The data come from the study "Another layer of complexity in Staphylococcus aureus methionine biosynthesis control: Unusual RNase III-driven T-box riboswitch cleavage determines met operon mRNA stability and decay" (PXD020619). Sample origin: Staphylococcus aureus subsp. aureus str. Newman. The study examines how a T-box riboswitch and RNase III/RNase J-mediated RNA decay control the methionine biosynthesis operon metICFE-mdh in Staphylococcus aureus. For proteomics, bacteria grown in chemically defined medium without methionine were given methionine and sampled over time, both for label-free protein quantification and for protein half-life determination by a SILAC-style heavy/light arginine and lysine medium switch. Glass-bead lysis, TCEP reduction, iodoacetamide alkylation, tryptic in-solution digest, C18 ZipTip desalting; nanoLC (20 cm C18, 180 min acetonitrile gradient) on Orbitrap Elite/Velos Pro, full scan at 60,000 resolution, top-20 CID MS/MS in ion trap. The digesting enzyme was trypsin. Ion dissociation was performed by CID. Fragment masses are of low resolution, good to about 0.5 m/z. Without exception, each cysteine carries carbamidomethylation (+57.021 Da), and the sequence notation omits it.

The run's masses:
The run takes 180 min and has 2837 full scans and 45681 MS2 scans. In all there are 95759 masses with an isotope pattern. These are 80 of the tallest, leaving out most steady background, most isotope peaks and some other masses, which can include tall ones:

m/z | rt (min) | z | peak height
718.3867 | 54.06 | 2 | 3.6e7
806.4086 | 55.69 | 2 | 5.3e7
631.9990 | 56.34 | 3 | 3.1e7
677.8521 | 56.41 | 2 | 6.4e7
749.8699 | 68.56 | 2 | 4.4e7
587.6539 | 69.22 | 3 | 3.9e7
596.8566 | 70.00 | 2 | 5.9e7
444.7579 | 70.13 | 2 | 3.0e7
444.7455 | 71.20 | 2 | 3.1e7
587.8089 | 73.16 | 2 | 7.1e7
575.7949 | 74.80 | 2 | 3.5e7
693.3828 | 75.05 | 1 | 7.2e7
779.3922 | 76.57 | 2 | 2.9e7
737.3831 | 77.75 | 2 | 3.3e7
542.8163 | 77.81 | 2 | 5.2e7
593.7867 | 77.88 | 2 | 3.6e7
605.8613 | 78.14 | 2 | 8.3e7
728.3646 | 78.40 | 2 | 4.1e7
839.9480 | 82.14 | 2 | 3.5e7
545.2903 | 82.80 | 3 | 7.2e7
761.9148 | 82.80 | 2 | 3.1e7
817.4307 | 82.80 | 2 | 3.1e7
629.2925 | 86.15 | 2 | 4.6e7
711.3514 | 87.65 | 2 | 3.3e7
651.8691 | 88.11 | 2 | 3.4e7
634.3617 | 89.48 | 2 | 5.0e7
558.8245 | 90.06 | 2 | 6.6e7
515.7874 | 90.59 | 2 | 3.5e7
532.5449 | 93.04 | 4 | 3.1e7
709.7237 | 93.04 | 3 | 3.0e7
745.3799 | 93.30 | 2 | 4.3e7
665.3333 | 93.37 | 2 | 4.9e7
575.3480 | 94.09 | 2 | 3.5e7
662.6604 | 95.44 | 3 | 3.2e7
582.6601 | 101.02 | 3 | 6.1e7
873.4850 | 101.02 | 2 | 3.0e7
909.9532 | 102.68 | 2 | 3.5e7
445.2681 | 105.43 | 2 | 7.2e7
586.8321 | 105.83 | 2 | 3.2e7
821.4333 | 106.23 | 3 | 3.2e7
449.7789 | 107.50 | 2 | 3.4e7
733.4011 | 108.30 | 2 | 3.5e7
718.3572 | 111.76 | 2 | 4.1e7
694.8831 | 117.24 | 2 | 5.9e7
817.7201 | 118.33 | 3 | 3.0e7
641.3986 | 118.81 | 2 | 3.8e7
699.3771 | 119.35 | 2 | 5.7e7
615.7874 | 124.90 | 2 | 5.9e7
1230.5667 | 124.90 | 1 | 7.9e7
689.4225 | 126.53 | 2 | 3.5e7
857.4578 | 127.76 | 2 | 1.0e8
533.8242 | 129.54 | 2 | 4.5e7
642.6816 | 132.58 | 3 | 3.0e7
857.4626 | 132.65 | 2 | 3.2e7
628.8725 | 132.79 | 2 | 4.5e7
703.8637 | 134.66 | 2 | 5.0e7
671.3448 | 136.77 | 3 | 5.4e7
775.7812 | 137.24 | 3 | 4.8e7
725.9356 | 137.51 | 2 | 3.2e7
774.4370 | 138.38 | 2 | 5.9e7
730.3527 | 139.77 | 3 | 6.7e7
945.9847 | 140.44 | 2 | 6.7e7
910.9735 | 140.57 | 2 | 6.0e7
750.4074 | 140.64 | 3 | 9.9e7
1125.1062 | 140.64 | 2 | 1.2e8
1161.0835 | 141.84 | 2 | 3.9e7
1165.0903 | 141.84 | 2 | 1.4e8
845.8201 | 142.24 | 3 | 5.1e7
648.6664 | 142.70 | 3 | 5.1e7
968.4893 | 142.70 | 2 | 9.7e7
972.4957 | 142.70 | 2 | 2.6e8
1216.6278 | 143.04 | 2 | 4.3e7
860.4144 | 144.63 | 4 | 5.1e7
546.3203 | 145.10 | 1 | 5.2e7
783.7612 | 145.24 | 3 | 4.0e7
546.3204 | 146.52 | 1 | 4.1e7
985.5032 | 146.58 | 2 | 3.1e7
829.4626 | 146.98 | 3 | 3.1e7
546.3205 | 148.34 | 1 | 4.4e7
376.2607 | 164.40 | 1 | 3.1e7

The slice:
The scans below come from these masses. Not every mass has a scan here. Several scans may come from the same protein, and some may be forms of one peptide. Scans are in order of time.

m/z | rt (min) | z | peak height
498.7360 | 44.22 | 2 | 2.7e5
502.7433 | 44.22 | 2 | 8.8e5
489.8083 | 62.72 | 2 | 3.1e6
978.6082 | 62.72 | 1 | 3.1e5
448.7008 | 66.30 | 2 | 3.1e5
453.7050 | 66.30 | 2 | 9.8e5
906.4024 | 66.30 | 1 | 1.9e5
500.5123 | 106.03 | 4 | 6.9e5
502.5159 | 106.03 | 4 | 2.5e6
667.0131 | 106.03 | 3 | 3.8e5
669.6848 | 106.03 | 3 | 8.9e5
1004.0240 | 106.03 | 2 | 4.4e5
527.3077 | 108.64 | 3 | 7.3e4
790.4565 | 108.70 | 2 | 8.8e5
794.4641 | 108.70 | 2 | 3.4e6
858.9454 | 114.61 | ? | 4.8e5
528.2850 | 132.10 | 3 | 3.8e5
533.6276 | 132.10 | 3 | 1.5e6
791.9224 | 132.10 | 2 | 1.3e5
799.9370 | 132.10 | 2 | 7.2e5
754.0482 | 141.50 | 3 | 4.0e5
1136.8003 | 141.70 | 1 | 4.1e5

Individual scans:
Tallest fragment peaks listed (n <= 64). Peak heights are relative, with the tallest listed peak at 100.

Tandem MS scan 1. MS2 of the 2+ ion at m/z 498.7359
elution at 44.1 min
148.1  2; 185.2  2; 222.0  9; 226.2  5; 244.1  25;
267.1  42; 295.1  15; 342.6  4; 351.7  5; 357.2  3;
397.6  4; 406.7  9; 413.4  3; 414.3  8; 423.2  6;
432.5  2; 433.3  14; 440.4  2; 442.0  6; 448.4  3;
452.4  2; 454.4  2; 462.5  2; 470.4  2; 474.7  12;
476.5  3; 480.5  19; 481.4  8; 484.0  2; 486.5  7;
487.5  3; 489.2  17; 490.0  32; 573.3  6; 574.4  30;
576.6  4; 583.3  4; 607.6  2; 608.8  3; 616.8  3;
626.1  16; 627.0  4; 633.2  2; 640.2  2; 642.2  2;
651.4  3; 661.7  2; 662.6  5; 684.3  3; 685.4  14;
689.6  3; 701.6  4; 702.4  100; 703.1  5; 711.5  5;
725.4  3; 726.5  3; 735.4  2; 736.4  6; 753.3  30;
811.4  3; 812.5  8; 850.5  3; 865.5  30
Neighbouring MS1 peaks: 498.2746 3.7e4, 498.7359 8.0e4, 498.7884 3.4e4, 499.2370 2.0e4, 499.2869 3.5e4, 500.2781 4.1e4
Marked peaks: y2 +PK at 244.1, y3 +L at 357.2, y4 +G at 414.3, y5 +C at 574.4, y6 +Q at 702.4, y7 +Y at 865.5, y7^2+ at 433.3, b2 +MY at 295.1, b3 +Q at 423.2, b4 +C at 583.3, b5 +G at 640.2, b6 +L at 753.3, b7 +P at 850.5, y2-18 at 226.2, y6-17 at 685.4, b6-17 at 736.4, a2 at 267.1, a6 at 725.4, parent-18^2+ at 490.0
ID: MYQCGLPK (secure)
Protein: DNA-directed RNA polymerase subunit beta' (rpoC, P60284)

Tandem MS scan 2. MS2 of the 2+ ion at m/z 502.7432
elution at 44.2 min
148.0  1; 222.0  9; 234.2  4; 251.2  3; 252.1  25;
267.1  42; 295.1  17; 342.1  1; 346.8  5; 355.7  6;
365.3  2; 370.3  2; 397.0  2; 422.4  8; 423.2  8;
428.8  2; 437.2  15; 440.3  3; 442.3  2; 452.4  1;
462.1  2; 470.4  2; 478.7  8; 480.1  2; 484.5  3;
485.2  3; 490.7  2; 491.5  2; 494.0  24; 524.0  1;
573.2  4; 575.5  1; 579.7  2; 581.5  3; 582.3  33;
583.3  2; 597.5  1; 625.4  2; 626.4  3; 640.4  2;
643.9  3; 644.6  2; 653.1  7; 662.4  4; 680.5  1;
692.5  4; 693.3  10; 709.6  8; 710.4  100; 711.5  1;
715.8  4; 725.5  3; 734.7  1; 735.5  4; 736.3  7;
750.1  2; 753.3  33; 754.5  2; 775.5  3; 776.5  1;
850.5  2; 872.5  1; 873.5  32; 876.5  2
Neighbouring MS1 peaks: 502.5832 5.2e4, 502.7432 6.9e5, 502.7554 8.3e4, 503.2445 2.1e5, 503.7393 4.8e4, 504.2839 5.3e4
Against scan 1, the neutral mass is about 8.01 Da heavier. Recurring here: scan 1's b2, b3, b6 and b7. Moved by the same mass: scan 1's y2 to 252.1, y4 to 422.4, y5 to 582.3, y6 to 710.4, y7 to 873.5.
Marked peaks: y2 +PK(+8.01) at 252.1, y4 +GL at 422.4, y5 +C at 582.3, y6 +Q at 710.4, y6^2+ at 355.7, y7 +Y at 873.5, y7^2+ at 437.2, b2 +MY at 295.1, b3 +Q at 423.2, b6 +CGL at 753.3, b7 +P at 850.5, y2-18 at 234.2, y6-17 at 693.3, b6-18 at 735.5, b6-17 at 736.3, a2 at 267.1, parent-18^2+ at 494.0, y6 isotope at 711.5, b6 isotope at 754.5
ID: MYQCGLPK(+8.01) (secure)
Protein: DNA-directed RNA polymerase subunit beta' (rpoC, P60284)

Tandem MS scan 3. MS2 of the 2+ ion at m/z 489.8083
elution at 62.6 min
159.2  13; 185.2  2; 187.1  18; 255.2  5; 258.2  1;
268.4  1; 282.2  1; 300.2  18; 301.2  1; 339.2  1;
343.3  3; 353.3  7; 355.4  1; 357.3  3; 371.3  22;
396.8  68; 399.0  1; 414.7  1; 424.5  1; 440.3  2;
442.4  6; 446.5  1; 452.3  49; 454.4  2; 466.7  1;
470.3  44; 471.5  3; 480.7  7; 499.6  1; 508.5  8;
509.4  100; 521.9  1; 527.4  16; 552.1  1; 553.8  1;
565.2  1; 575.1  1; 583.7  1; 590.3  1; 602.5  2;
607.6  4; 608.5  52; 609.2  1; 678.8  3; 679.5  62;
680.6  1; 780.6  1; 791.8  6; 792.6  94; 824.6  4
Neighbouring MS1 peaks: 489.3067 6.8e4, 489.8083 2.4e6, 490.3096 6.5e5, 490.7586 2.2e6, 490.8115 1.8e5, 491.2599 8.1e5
Marked peaks: y4 at 452.3, y5 +G at 509.4, y5^2+ at 255.2, y6 +V at 608.5, y7 +A at 679.5, y8 +I at 792.6, y8^2+ at 396.8, b2 +SV at 187.1, b3 +I at 300.2, b4 +A at 371.3, b5 +V at 470.3, b6 +G at 527.4, b9 +PSL at 824.6, b4-18 at 353.3, a2 at 159.2, a4 at 343.3, a5 at 442.4, b5 isotope at 471.5, y7 isotope at 680.6
ID: SVIAVGPSLK(+8.01) (secure)
Protein: DNA-directed RNA polymerase subunit beta' (rpoC, P60284)

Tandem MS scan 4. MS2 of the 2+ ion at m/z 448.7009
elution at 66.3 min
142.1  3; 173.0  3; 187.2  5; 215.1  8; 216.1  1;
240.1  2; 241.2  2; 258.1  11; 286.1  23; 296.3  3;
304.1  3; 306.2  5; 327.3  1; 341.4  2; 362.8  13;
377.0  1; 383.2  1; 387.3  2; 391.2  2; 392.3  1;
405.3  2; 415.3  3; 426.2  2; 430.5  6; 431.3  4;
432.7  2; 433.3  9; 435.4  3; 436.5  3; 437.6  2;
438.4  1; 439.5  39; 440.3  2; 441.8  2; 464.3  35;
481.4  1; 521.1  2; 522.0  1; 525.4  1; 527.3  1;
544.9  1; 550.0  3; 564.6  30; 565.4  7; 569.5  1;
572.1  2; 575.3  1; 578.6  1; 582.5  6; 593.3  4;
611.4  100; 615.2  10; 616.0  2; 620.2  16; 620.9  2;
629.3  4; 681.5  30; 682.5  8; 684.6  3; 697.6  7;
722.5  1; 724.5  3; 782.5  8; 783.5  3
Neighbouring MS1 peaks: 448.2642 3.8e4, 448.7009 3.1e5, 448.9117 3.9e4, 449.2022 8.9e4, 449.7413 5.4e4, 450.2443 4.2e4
Marked peaks: y2 +ER at 304.1, y3 +C at 464.3, y4 +F at 611.4, y4^2+ at 306.2, y5 +L at 724.5, y5^2+ at 362.8, y6^2+ +G at 391.2, b2 +DG at 173.0, b3 +L at 286.1, b4 +F at 433.3, b4-18 at 415.3, a3 at 258.1, parent-18^2+ at 439.5
ID: DGLFCER (secure)
Protein: DNA-directed RNA polymerase subunit beta' (rpoC, P60284)

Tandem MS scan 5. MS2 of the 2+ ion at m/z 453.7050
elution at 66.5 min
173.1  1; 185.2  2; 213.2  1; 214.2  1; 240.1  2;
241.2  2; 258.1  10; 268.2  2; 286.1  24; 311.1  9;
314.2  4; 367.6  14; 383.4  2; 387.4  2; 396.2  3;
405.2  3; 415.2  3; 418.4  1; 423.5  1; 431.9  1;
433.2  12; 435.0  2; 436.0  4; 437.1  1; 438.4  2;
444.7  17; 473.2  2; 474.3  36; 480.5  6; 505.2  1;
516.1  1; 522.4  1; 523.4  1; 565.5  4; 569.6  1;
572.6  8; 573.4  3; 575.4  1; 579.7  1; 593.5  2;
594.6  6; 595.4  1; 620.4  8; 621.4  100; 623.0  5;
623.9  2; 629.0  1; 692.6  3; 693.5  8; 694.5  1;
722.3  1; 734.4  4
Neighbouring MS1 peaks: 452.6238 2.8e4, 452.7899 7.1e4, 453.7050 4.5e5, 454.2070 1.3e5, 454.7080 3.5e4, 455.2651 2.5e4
Compared with scan 4, the neutral mass is about 10.01 Da heavier. The peaks in common include scan 4's b3 and b4. Shifted by that mass, divided by the ion's charge: scan 4's y2 to 314.2, y3 to 474.3, y4 to 621.4, y4^2+ to 311.1, y5 to 734.4.
Marked peaks: y1 +R(+10.01) at 185.2, y2 +E at 314.2, y3 +C at 474.3, y4 +F at 621.4, y4^2+ at 311.1, y5 +L at 734.4, y5^2+ at 367.6, y6^2+ +G at 396.2, b3 +DGL at 286.1, b4 +F at 433.2, b4-18 at 415.2, a3 at 258.1, a4 at 405.2, parent-18^2+ at 444.7
ID: DGLFCER(+10.01) (secure)
Protein: DNA-directed RNA polymerase subunit beta' (rpoC, P60284)

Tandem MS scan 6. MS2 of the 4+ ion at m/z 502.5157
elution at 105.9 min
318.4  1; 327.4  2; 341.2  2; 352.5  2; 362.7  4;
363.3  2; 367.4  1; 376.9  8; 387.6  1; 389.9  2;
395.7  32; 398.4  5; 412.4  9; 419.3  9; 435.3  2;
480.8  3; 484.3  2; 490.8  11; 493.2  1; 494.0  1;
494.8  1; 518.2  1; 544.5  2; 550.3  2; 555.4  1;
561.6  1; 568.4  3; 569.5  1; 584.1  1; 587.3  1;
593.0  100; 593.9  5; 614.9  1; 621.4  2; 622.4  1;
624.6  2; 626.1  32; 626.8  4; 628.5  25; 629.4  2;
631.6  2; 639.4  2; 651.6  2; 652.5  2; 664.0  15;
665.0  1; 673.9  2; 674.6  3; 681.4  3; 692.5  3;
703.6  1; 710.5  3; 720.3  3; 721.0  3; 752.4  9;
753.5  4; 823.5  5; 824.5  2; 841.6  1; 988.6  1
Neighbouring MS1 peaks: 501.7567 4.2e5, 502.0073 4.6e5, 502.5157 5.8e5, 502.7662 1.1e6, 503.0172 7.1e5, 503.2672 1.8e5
Marked peaks: y8^2+ at 544.5, y9^2+ +P at 593.0, y9^3+ at 395.7, y10^2+ +A at 628.5, y10^3+ at 419.3, y11^2+ +A at 664.0, y12^3+ +L at 480.8, y16^3+ at 626.1, b5 at 568.4, b6 +L at 681.4, b6^2+ at 341.2, b7 +A at 752.4, b7^2+ at 376.9, b8 +A at 823.5, b8^2+ at 412.4, b5-18 at 550.3, b5 isotope at 569.5, b7 isotope at 753.5, b8 isotope at 824.5
ID: MGHIELAAPVSHIWYFK(+8.01) (secure)
Protein: DNA-directed RNA polymerase subunit beta' (rpoC, P60284)

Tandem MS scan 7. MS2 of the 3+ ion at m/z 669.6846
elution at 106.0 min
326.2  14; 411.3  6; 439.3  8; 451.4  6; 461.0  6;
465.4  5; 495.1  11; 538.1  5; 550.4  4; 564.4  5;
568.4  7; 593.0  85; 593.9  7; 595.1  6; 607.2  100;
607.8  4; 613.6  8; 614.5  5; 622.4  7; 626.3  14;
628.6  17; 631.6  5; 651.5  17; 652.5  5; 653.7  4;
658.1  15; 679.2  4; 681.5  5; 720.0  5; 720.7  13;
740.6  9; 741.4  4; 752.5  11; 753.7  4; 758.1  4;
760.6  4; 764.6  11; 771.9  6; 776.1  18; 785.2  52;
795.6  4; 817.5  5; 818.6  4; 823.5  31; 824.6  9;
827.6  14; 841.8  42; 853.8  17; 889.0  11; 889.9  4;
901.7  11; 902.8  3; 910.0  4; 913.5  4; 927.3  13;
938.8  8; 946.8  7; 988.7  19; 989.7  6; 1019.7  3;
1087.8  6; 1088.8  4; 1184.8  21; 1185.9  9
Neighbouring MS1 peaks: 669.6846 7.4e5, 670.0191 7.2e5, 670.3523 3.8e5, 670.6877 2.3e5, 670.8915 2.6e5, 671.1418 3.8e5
Same neutral mass as scan 6, in a different charge state and at about the same time. Recurring here: that scan's b5, b6, b7, b8, y9^2+, y10^2+ and y16^3+.
Marked peaks: y3 +YFK(+8.01) at 465.4, y4 +W at 651.5, y5 +I at 764.6, y6 +H at 901.7, y6^2+ at 451.4, y7 +S at 988.7, y7^2+ at 495.1, y8 +V at 1087.8, y9 +P at 1184.8, y9^2+ at 593.0, y10^2+ +A at 628.6, y12^2+ +LA at 720.7, y13^2+ +E at 785.2, y14^2+ +I at 841.8, y15^3+ +H at 607.2, y16^2+ +G at 938.8, y16^3+ at 626.3, b4 at 439.3, b5 +E at 568.4, b6 +L at 681.5, b7 +A at 752.5, b8 +A at 823.5, b9^2+ +P at 461.0, b10 +V at 1019.7, b12^2+ +SH at 622.4, b13^2+ +I at 679.2, b15^2+ +WY at 853.8, b16^2+ +F at 927.3, y13-18^2+ at 776.1, b5-18 at 550.4, a4 at 411.3, b3 or y4^2+ at 326.2, y4 isotope at 652.5, b7 isotope at 753.7, b8 isotope at 824.6, y6 isotope at 902.8, y7 isotope at 989.7, y9 isotope at 1185.9
ID: MGHIELAAPVSHIWYFK(+8.01) (secure)
Protein: DNA-directed RNA polymerase subunit beta' (rpoC, P60284)

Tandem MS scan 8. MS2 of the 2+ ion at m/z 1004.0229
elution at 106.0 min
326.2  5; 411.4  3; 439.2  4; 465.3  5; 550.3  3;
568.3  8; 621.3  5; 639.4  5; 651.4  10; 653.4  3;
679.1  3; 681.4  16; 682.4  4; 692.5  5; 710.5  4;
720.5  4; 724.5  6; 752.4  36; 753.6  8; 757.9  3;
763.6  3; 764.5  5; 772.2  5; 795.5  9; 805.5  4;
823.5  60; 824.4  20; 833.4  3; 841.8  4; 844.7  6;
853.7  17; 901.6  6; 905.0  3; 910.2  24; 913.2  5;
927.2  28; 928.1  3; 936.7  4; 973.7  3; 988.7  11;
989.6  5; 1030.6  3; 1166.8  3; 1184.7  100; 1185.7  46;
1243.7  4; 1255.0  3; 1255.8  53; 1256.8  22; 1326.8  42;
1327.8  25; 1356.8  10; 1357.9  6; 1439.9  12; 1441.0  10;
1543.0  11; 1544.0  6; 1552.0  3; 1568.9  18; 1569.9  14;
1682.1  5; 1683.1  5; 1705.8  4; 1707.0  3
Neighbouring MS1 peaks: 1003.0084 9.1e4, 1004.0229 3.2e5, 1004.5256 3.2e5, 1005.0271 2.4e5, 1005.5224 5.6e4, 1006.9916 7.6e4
The same neutral mass as scan 7, in a different charge state and at about the same time. Recurring here: scan 7's b16^2+, y3, y4, y5, y6, y7, y9 and y12^2+.
Marked peaks: y3 +YFK(+8.01) at 465.3, y4 +W at 651.4, y5 +I at 764.5, y6 +H at 901.6, y7 +S at 988.7, y9 +PV at 1184.7, y10 +A at 1255.8, y11 +A at 1326.8, y12 +L at 1439.9, y12^2+ at 720.5, y13 +E at 1568.9, y14 +I at 1682.1, y15^2+ +H at 910.2, b3 +MGH at 326.2, b4 +I at 439.2, b5 +E at 568.3, b6 +L at 681.4, b7 +A at 752.4, b8 +A at 823.5, b12 at 1243.7, b13 +I at 1356.8, b14 +W at 1543.0, b15 +Y at 1705.8, b15^2+ at 853.7, b16^2+ +F at 927.2, y9-18 at 1166.8, b5-18 at 550.3, b8-18 at 805.5, a4 at 411.4, a6 at 653.4, a7 at 724.5, a8 at 795.5, b6 isotope at 682.4, b7 isotope at 753.6, b8 isotope at 824.4, y7 isotope at 989.6, y9 isotope at 1185.7, y10 isotope at 1256.8, y11 isotope at 1327.8, b13 isotope at 1357.9, y12 isotope at 1441.0, b14 isotope at 1544.0, y13 isotope at 1569.9, y14 isotope at 1683.1, b15 isotope at 1707.0
ID: MGHIELAAPVSHIWYFK(+8.01) (secure)
Protein: DNA-directed RNA polymerase subunit beta' (rpoC, P60284)

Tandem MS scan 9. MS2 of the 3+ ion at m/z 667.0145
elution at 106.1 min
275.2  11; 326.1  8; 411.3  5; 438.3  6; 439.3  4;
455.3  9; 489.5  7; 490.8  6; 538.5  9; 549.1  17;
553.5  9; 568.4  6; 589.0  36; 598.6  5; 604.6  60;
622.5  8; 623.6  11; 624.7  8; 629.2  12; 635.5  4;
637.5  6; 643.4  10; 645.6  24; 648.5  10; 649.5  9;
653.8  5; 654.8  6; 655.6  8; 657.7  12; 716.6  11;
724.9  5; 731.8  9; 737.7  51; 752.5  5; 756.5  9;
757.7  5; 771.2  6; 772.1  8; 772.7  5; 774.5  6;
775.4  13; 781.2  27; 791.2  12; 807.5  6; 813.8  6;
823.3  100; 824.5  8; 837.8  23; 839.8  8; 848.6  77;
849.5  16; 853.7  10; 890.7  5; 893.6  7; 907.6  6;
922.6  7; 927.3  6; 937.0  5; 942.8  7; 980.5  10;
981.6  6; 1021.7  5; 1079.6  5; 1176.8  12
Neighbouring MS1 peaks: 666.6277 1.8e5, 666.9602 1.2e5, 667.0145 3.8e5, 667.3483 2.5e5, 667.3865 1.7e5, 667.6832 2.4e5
Compared with scan 8, this peptide measures about 8.01 Da lighter. Recurring here: that scan's b3, b5, b7, b8, b15^2+ and b16^2+. Moved by the same mass: scan 8's y4 to 643.4, y5 to 756.5, y6 to 893.6, y7 to 980.5, y9 to 1176.8.
Marked peaks: y4 at 643.4, y5 +I at 756.5, y6 +H at 893.6, y7 +S at 980.5, y7^2+ at 490.8, y8 +V at 1079.6, y9 +P at 1176.8, y9^2+ at 589.0, y12^2+ +LAA at 716.6, y13^2+ +E at 781.2, y14^2+ +I at 837.8, y15^3+ +H at 604.6, y16^3+ +G at 623.6, b3 +MGH at 326.1, b5 +IE at 568.4, b7 +LA at 752.5, b8 +A at 823.3, b12^2+ at 622.5, b15^2+ +IWY at 853.7, b16^2+ +F at 927.3, b14^2+ or y13-18^2+ at 772.1, y5 isotope at 757.7, b8 isotope at 824.5, y7 isotope at 981.6
ID: MGHIELAAPVSHIWYFK (secure)
Protein: DNA-directed RNA polymerase subunit beta' (rpoC, P60284)

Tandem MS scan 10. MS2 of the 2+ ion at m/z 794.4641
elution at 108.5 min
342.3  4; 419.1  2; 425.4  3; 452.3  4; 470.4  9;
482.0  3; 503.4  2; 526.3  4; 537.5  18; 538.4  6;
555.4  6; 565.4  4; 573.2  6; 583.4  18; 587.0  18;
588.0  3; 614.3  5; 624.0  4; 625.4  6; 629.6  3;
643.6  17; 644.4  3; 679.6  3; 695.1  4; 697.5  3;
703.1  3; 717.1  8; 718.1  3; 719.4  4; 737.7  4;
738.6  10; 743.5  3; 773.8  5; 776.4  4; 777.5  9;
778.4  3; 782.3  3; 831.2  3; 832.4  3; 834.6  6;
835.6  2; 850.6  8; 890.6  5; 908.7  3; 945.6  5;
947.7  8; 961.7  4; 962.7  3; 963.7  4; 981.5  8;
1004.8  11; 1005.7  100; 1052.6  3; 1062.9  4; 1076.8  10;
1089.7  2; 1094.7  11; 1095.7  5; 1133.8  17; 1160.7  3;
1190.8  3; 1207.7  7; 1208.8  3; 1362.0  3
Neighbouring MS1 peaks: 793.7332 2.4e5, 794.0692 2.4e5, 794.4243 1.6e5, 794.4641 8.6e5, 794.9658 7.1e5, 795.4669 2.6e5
Marked peaks: y4 at 526.3, y5 +V at 625.4, y6 +I at 738.6, y8 +GI at 908.7, y9 +P at 1005.7, y9^2+ at 503.4, y10 +A at 1076.8, y11 +G at 1133.8, y12^2+ +L at 624.0, y13 +D at 1362.0, b3 +LLD at 342.3, b6 +LGA at 583.4, b9 +PGI at 850.6, b10 +I at 963.7, b11 +V at 1062.9, b12 +Q at 1190.8, y7-17 at 834.6, y8-18 at 890.6, b6-18 at 565.4, a6 at 555.4, y7-17 isotope at 835.6
ID: LLDLGAPGIIVQNEK(+8.01) (secure)
Protein: DNA-directed RNA polymerase subunit beta' (rpoC, P60284)

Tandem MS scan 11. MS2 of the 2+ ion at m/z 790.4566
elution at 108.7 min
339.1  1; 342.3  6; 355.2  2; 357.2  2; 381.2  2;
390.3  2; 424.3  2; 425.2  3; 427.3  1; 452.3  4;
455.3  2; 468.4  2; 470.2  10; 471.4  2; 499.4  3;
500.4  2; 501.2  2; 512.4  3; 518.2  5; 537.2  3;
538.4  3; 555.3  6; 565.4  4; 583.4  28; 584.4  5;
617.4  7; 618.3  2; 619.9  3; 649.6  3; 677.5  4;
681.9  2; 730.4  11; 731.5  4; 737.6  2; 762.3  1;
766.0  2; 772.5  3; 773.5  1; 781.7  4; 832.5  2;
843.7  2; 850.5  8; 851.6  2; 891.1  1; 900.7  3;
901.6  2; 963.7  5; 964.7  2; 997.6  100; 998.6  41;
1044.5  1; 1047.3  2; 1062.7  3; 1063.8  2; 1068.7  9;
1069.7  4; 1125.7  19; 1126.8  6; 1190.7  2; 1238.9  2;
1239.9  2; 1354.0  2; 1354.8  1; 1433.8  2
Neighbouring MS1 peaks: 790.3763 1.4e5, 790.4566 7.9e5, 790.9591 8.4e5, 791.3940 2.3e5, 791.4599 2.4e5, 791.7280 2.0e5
Against scan 10, this peptide measures about 8.02 Da lighter. The peaks in common include that scan's b3, b6, b9, b10, b11 and b12. Shifted by that mass, divided by the ion's charge: that scan's y4 to 518.2, y5 to 617.4, y6 to 730.4, y9 to 997.6, y9^2+ to 499.4.
Marked peaks: y3 +NEK at 390.3, y4 +Q at 518.2, y5 +V at 617.4, y6 +I at 730.4, y9 +PGI at 997.6, y9^2+ at 499.4, y10 +A at 1068.7, y11 +G at 1125.7, y12 +L at 1238.9, y12^2+ at 619.9, y13^2+ +D at 677.5, b3 +LLD at 342.3, b5 +LG at 512.4, b6 +A at 583.4, b9 +PGI at 850.5, b10 +I at 963.7, b11 +V at 1062.7, b12 +Q at 1190.7, b6-18 at 565.4, a6 at 555.3, parent-18^2+ at 781.7, b6 isotope at 584.4, y5 isotope at 618.3, y6 isotope at 731.5, b9 isotope at 851.6, b10 isotope at 964.7, y9 isotope at 998.6, b11 isotope at 1063.8, y10 isotope at 1069.7, y11 isotope at 1126.8, y12 isotope at 1239.9
ID: LLDLGAPGIIVQNEK (secure)
Protein: DNA-directed RNA polymerase subunit beta' (rpoC, P60284)

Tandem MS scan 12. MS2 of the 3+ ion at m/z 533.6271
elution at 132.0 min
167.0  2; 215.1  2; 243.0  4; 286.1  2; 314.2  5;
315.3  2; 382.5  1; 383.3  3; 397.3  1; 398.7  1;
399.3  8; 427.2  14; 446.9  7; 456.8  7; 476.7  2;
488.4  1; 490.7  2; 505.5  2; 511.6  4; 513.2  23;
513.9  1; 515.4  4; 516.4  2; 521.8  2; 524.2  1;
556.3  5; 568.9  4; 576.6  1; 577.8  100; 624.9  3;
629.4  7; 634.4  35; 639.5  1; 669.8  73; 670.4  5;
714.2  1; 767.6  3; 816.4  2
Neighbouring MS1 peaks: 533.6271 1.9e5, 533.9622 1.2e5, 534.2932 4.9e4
Marked peaks: y5 at 629.4, y6^2+ +K(+8.01) at 383.3, y7^2+ +F at 456.8, y8^2+ +L at 513.2, y9^2+ +E at 577.8, y10^2+ +L at 634.4, y11^2+ +A at 669.8, y9-18^2+ at 568.9, b2-18 at 243.0, b3-18 at 314.2, b4-18 at 427.2, b5-18 at 556.3, b7-18 at 816.4
ID: EMALELFK(+8.01)PFVMK(+8.01) (secure)
Protein: DNA-directed RNA polymerase subunit beta' (rpoC, P60284)

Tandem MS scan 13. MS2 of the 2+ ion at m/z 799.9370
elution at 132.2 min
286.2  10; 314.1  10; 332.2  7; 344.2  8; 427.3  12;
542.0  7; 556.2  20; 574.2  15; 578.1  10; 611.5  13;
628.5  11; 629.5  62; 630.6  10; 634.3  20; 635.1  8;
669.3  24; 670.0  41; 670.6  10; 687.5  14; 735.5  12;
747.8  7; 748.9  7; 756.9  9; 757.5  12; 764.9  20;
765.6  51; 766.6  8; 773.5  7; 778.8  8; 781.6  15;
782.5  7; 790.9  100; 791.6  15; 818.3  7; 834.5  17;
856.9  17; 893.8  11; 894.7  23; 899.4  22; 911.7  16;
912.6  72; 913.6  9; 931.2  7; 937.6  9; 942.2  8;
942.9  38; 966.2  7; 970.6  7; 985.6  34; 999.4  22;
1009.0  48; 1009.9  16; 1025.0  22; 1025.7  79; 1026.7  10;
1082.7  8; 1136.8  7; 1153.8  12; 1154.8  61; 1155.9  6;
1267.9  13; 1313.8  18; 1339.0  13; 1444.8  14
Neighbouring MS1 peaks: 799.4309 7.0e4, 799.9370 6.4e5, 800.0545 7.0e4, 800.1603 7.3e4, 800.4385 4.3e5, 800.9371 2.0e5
Same neutral mass as scan 12, at another charge and at about the same time. Shared peaks include scan 12's y5, y9^2+ and y11^2+.
Marked peaks: y2 +MK(+8.01) at 286.2, y5 +PFV at 629.5, y6 +K(+8.01) at 765.6, y7 +F at 912.6, y8 +L at 1025.7, y9 +E at 1154.8, y9^2+ at 578.1, y10 +L at 1267.9, y11 +A at 1339.0, y11^2+ at 670.0, y12^2+ +M at 735.5, b3 +EMA at 332.2, b5 +LE at 574.2, b6 +L at 687.5, b7 +F at 834.5, b8 +K(+8.01) at 970.6, b11 +PFV at 1313.8, b12 +M at 1444.8, y5-18 at 611.5, y9-18 at 1136.8, b4-18 at 427.3, b6-18 at 669.3, parent-18^2+ at 790.9, y5 isotope at 630.6, y6 isotope at 766.6, y7 isotope at 913.6, y8 isotope at 1026.7, y9 isotope at 1155.9
ID: EMALELFK(+8.01)PFVMK(+8.01) (secure)
Protein: DNA-directed RNA polymerase subunit beta' (rpoC, P60284)

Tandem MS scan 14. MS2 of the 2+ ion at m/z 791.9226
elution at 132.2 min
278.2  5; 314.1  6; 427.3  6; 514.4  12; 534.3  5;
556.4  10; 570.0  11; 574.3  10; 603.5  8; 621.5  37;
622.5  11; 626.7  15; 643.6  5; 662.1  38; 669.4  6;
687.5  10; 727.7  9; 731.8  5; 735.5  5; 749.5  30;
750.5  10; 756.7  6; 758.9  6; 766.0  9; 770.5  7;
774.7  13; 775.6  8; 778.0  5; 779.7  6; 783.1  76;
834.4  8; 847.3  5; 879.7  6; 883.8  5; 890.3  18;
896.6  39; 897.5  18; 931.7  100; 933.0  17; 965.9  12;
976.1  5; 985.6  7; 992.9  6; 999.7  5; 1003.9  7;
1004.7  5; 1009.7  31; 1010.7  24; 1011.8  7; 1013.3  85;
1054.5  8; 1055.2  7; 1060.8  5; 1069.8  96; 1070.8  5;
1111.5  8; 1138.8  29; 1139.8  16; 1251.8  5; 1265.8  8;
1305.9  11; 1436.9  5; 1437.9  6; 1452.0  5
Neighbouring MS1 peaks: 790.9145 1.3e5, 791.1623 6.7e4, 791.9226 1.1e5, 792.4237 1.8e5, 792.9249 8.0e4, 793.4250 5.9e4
Against scan 13, the neutral mass is about 16.03 Da lighter. Shared peaks include scan 13's b5, b6 and b7. Shifted by that mass, divided by the ion's charge: that scan's y6 to 749.5, y7 to 896.6, y8 to 1009.7, y9 to 1138.8, y9^2+ to 570.0.
Marked peaks: y2 +MK at 278.2, y5 +PFV at 621.5, y6 +K at 749.5, y7 +F at 896.6, y8 +L at 1009.7, y9 +E at 1138.8, y9^2+ at 570.0, y10 +L at 1251.8, y10^2+ at 626.7, y11^2+ +A at 662.1, y12^2+ +M at 727.7, b5 at 574.3, b6 +L at 687.5, b7 +F at 834.4, b11 at 1305.9, y5-18 at 603.5, y7-17 at 879.7, b3-18 at 314.1, b4-18 at 427.3, b5-18 at 556.4, b6-18 at 669.4, parent-18^2+ at 783.1, y5 isotope at 622.5, y6 isotope at 750.5, y7 isotope at 897.5, y8 isotope at 1010.7, y9 isotope at 1139.8
ID: EMALELFKPFVMK (secure)
Protein: DNA-directed RNA polymerase subunit beta' (rpoC, P60284)

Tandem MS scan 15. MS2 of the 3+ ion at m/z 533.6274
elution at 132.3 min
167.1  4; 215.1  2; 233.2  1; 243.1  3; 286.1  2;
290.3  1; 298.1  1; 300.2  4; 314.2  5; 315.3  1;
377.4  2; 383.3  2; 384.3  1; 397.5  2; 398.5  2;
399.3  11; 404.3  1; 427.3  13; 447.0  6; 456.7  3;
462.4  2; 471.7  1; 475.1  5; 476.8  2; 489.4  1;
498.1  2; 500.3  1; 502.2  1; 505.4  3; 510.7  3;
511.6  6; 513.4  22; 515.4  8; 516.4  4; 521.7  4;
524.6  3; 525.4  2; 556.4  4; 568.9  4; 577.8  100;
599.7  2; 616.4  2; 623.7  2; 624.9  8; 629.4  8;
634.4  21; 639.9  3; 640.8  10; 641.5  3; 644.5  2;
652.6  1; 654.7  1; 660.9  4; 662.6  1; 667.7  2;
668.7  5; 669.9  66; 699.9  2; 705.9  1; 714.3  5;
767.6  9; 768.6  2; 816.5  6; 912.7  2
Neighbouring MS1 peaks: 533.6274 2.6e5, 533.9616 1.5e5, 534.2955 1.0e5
Same precursor as scan 12 and at about the same time. Shared peaks include scan 12's y5, y6^2+, y7^2+, y8^2+, y9^2+, y10^2+ and y11^2+.
Marked peaks: y2 +MK(+8.01) at 286.1, y5 +PFV at 629.4, y6^2+ +K(+8.01) at 383.3, y7^2+ +F at 456.7, y8^2+ +L at 513.4, y9^2+ +E at 577.8, y10^2+ +L at 634.4, y11^2+ +A at 669.9, y4-17 at 515.4, b2-18 at 243.1, b3-18 at 314.2, b4-18 at 427.3
ID: EMALELFK(+8.01)PFVMK(+8.01) (secure)
Protein: DNA-directed RNA polymerase subunit beta' (rpoC, P60284)

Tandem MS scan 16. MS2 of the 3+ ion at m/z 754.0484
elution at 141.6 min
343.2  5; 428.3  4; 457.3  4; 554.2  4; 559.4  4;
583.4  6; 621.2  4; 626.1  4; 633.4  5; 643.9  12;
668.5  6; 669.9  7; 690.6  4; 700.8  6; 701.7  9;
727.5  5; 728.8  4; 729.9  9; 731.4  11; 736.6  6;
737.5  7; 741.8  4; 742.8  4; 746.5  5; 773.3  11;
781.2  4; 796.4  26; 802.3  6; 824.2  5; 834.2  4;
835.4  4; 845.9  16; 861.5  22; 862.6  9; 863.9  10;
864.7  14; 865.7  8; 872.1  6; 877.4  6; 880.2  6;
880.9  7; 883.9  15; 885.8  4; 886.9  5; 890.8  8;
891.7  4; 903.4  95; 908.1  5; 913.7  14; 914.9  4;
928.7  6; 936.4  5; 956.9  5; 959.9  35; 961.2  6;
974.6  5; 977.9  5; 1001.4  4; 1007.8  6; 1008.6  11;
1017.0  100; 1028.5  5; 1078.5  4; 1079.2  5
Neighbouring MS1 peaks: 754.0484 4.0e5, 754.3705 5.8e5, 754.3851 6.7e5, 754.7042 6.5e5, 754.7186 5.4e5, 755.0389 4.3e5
Marked peaks: y5 at 633.4, y6 +L at 746.5, y7 +D at 861.5, y8 +I at 974.6, y12^2+ at 729.9, y15^2+ +IKD at 908.1, b6 at 559.4, b8 +KD at 802.3, b10 +LL at 1028.5, b12^2+ +EE at 643.9, b16^2+ at 872.1, y7 isotope at 862.6
ID: MGAEGIKDLLEEIDLDEELK (secure)
Protein: DNA-directed RNA polymerase subunit beta' (rpoC, P60284)

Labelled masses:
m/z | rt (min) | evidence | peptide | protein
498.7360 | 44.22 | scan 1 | MYQCGLPK | rpoC
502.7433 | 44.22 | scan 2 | MYQCGLPK(+8.01) | rpoC
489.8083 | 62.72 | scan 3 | SVIAVGPSLK(+8.01) | rpoC
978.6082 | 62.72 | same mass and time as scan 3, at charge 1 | SVIAVGPSLK(+8.01) | rpoC
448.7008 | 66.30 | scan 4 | DGLFCER | rpoC
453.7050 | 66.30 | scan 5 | DGLFCER(+10.01) | rpoC
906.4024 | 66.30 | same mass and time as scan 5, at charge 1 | DGLFCER(+10.01) | rpoC
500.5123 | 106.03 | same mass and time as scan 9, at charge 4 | MGHIELAAPVSHIWYFK | rpoC
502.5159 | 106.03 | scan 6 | MGHIELAAPVSHIWYFK(+8.01) | rpoC
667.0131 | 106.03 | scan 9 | MGHIELAAPVSHIWYFK | rpoC
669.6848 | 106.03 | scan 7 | MGHIELAAPVSHIWYFK(+8.01) | rpoC
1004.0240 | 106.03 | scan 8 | MGHIELAAPVSHIWYFK(+8.01) | rpoC
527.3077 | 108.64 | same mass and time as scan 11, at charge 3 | LLDLGAPGIIVQNEK | rpoC
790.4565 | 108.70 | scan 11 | LLDLGAPGIIVQNEK | rpoC
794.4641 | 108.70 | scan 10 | LLDLGAPGIIVQNEK(+8.01) | rpoC
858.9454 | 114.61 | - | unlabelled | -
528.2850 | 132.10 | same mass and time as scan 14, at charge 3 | EMALELFKPFVMK | rpoC
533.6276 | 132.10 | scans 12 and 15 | EMALELFK(+8.01)PFVMK(+8.01) | rpoC
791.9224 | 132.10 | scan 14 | EMALELFKPFVMK | rpoC
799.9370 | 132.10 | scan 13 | EMALELFK(+8.01)PFVMK(+8.01) | rpoC
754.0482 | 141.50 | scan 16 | MGAEGIKDLLEEIDLDEELK | rpoC
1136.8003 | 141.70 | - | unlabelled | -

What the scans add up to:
- Scans 1, 2, 3, 4, 5, 6, 7, 8, 9, 10, 11, 12, 13, 14, 15 and 16: 7 peptides of DNA-directed RNA polymerase subunit beta' (rpoC, P60284). These scans cover residues 44-50, 92-108, 170-189, 271-285 and 342-372 of its 1207 residues.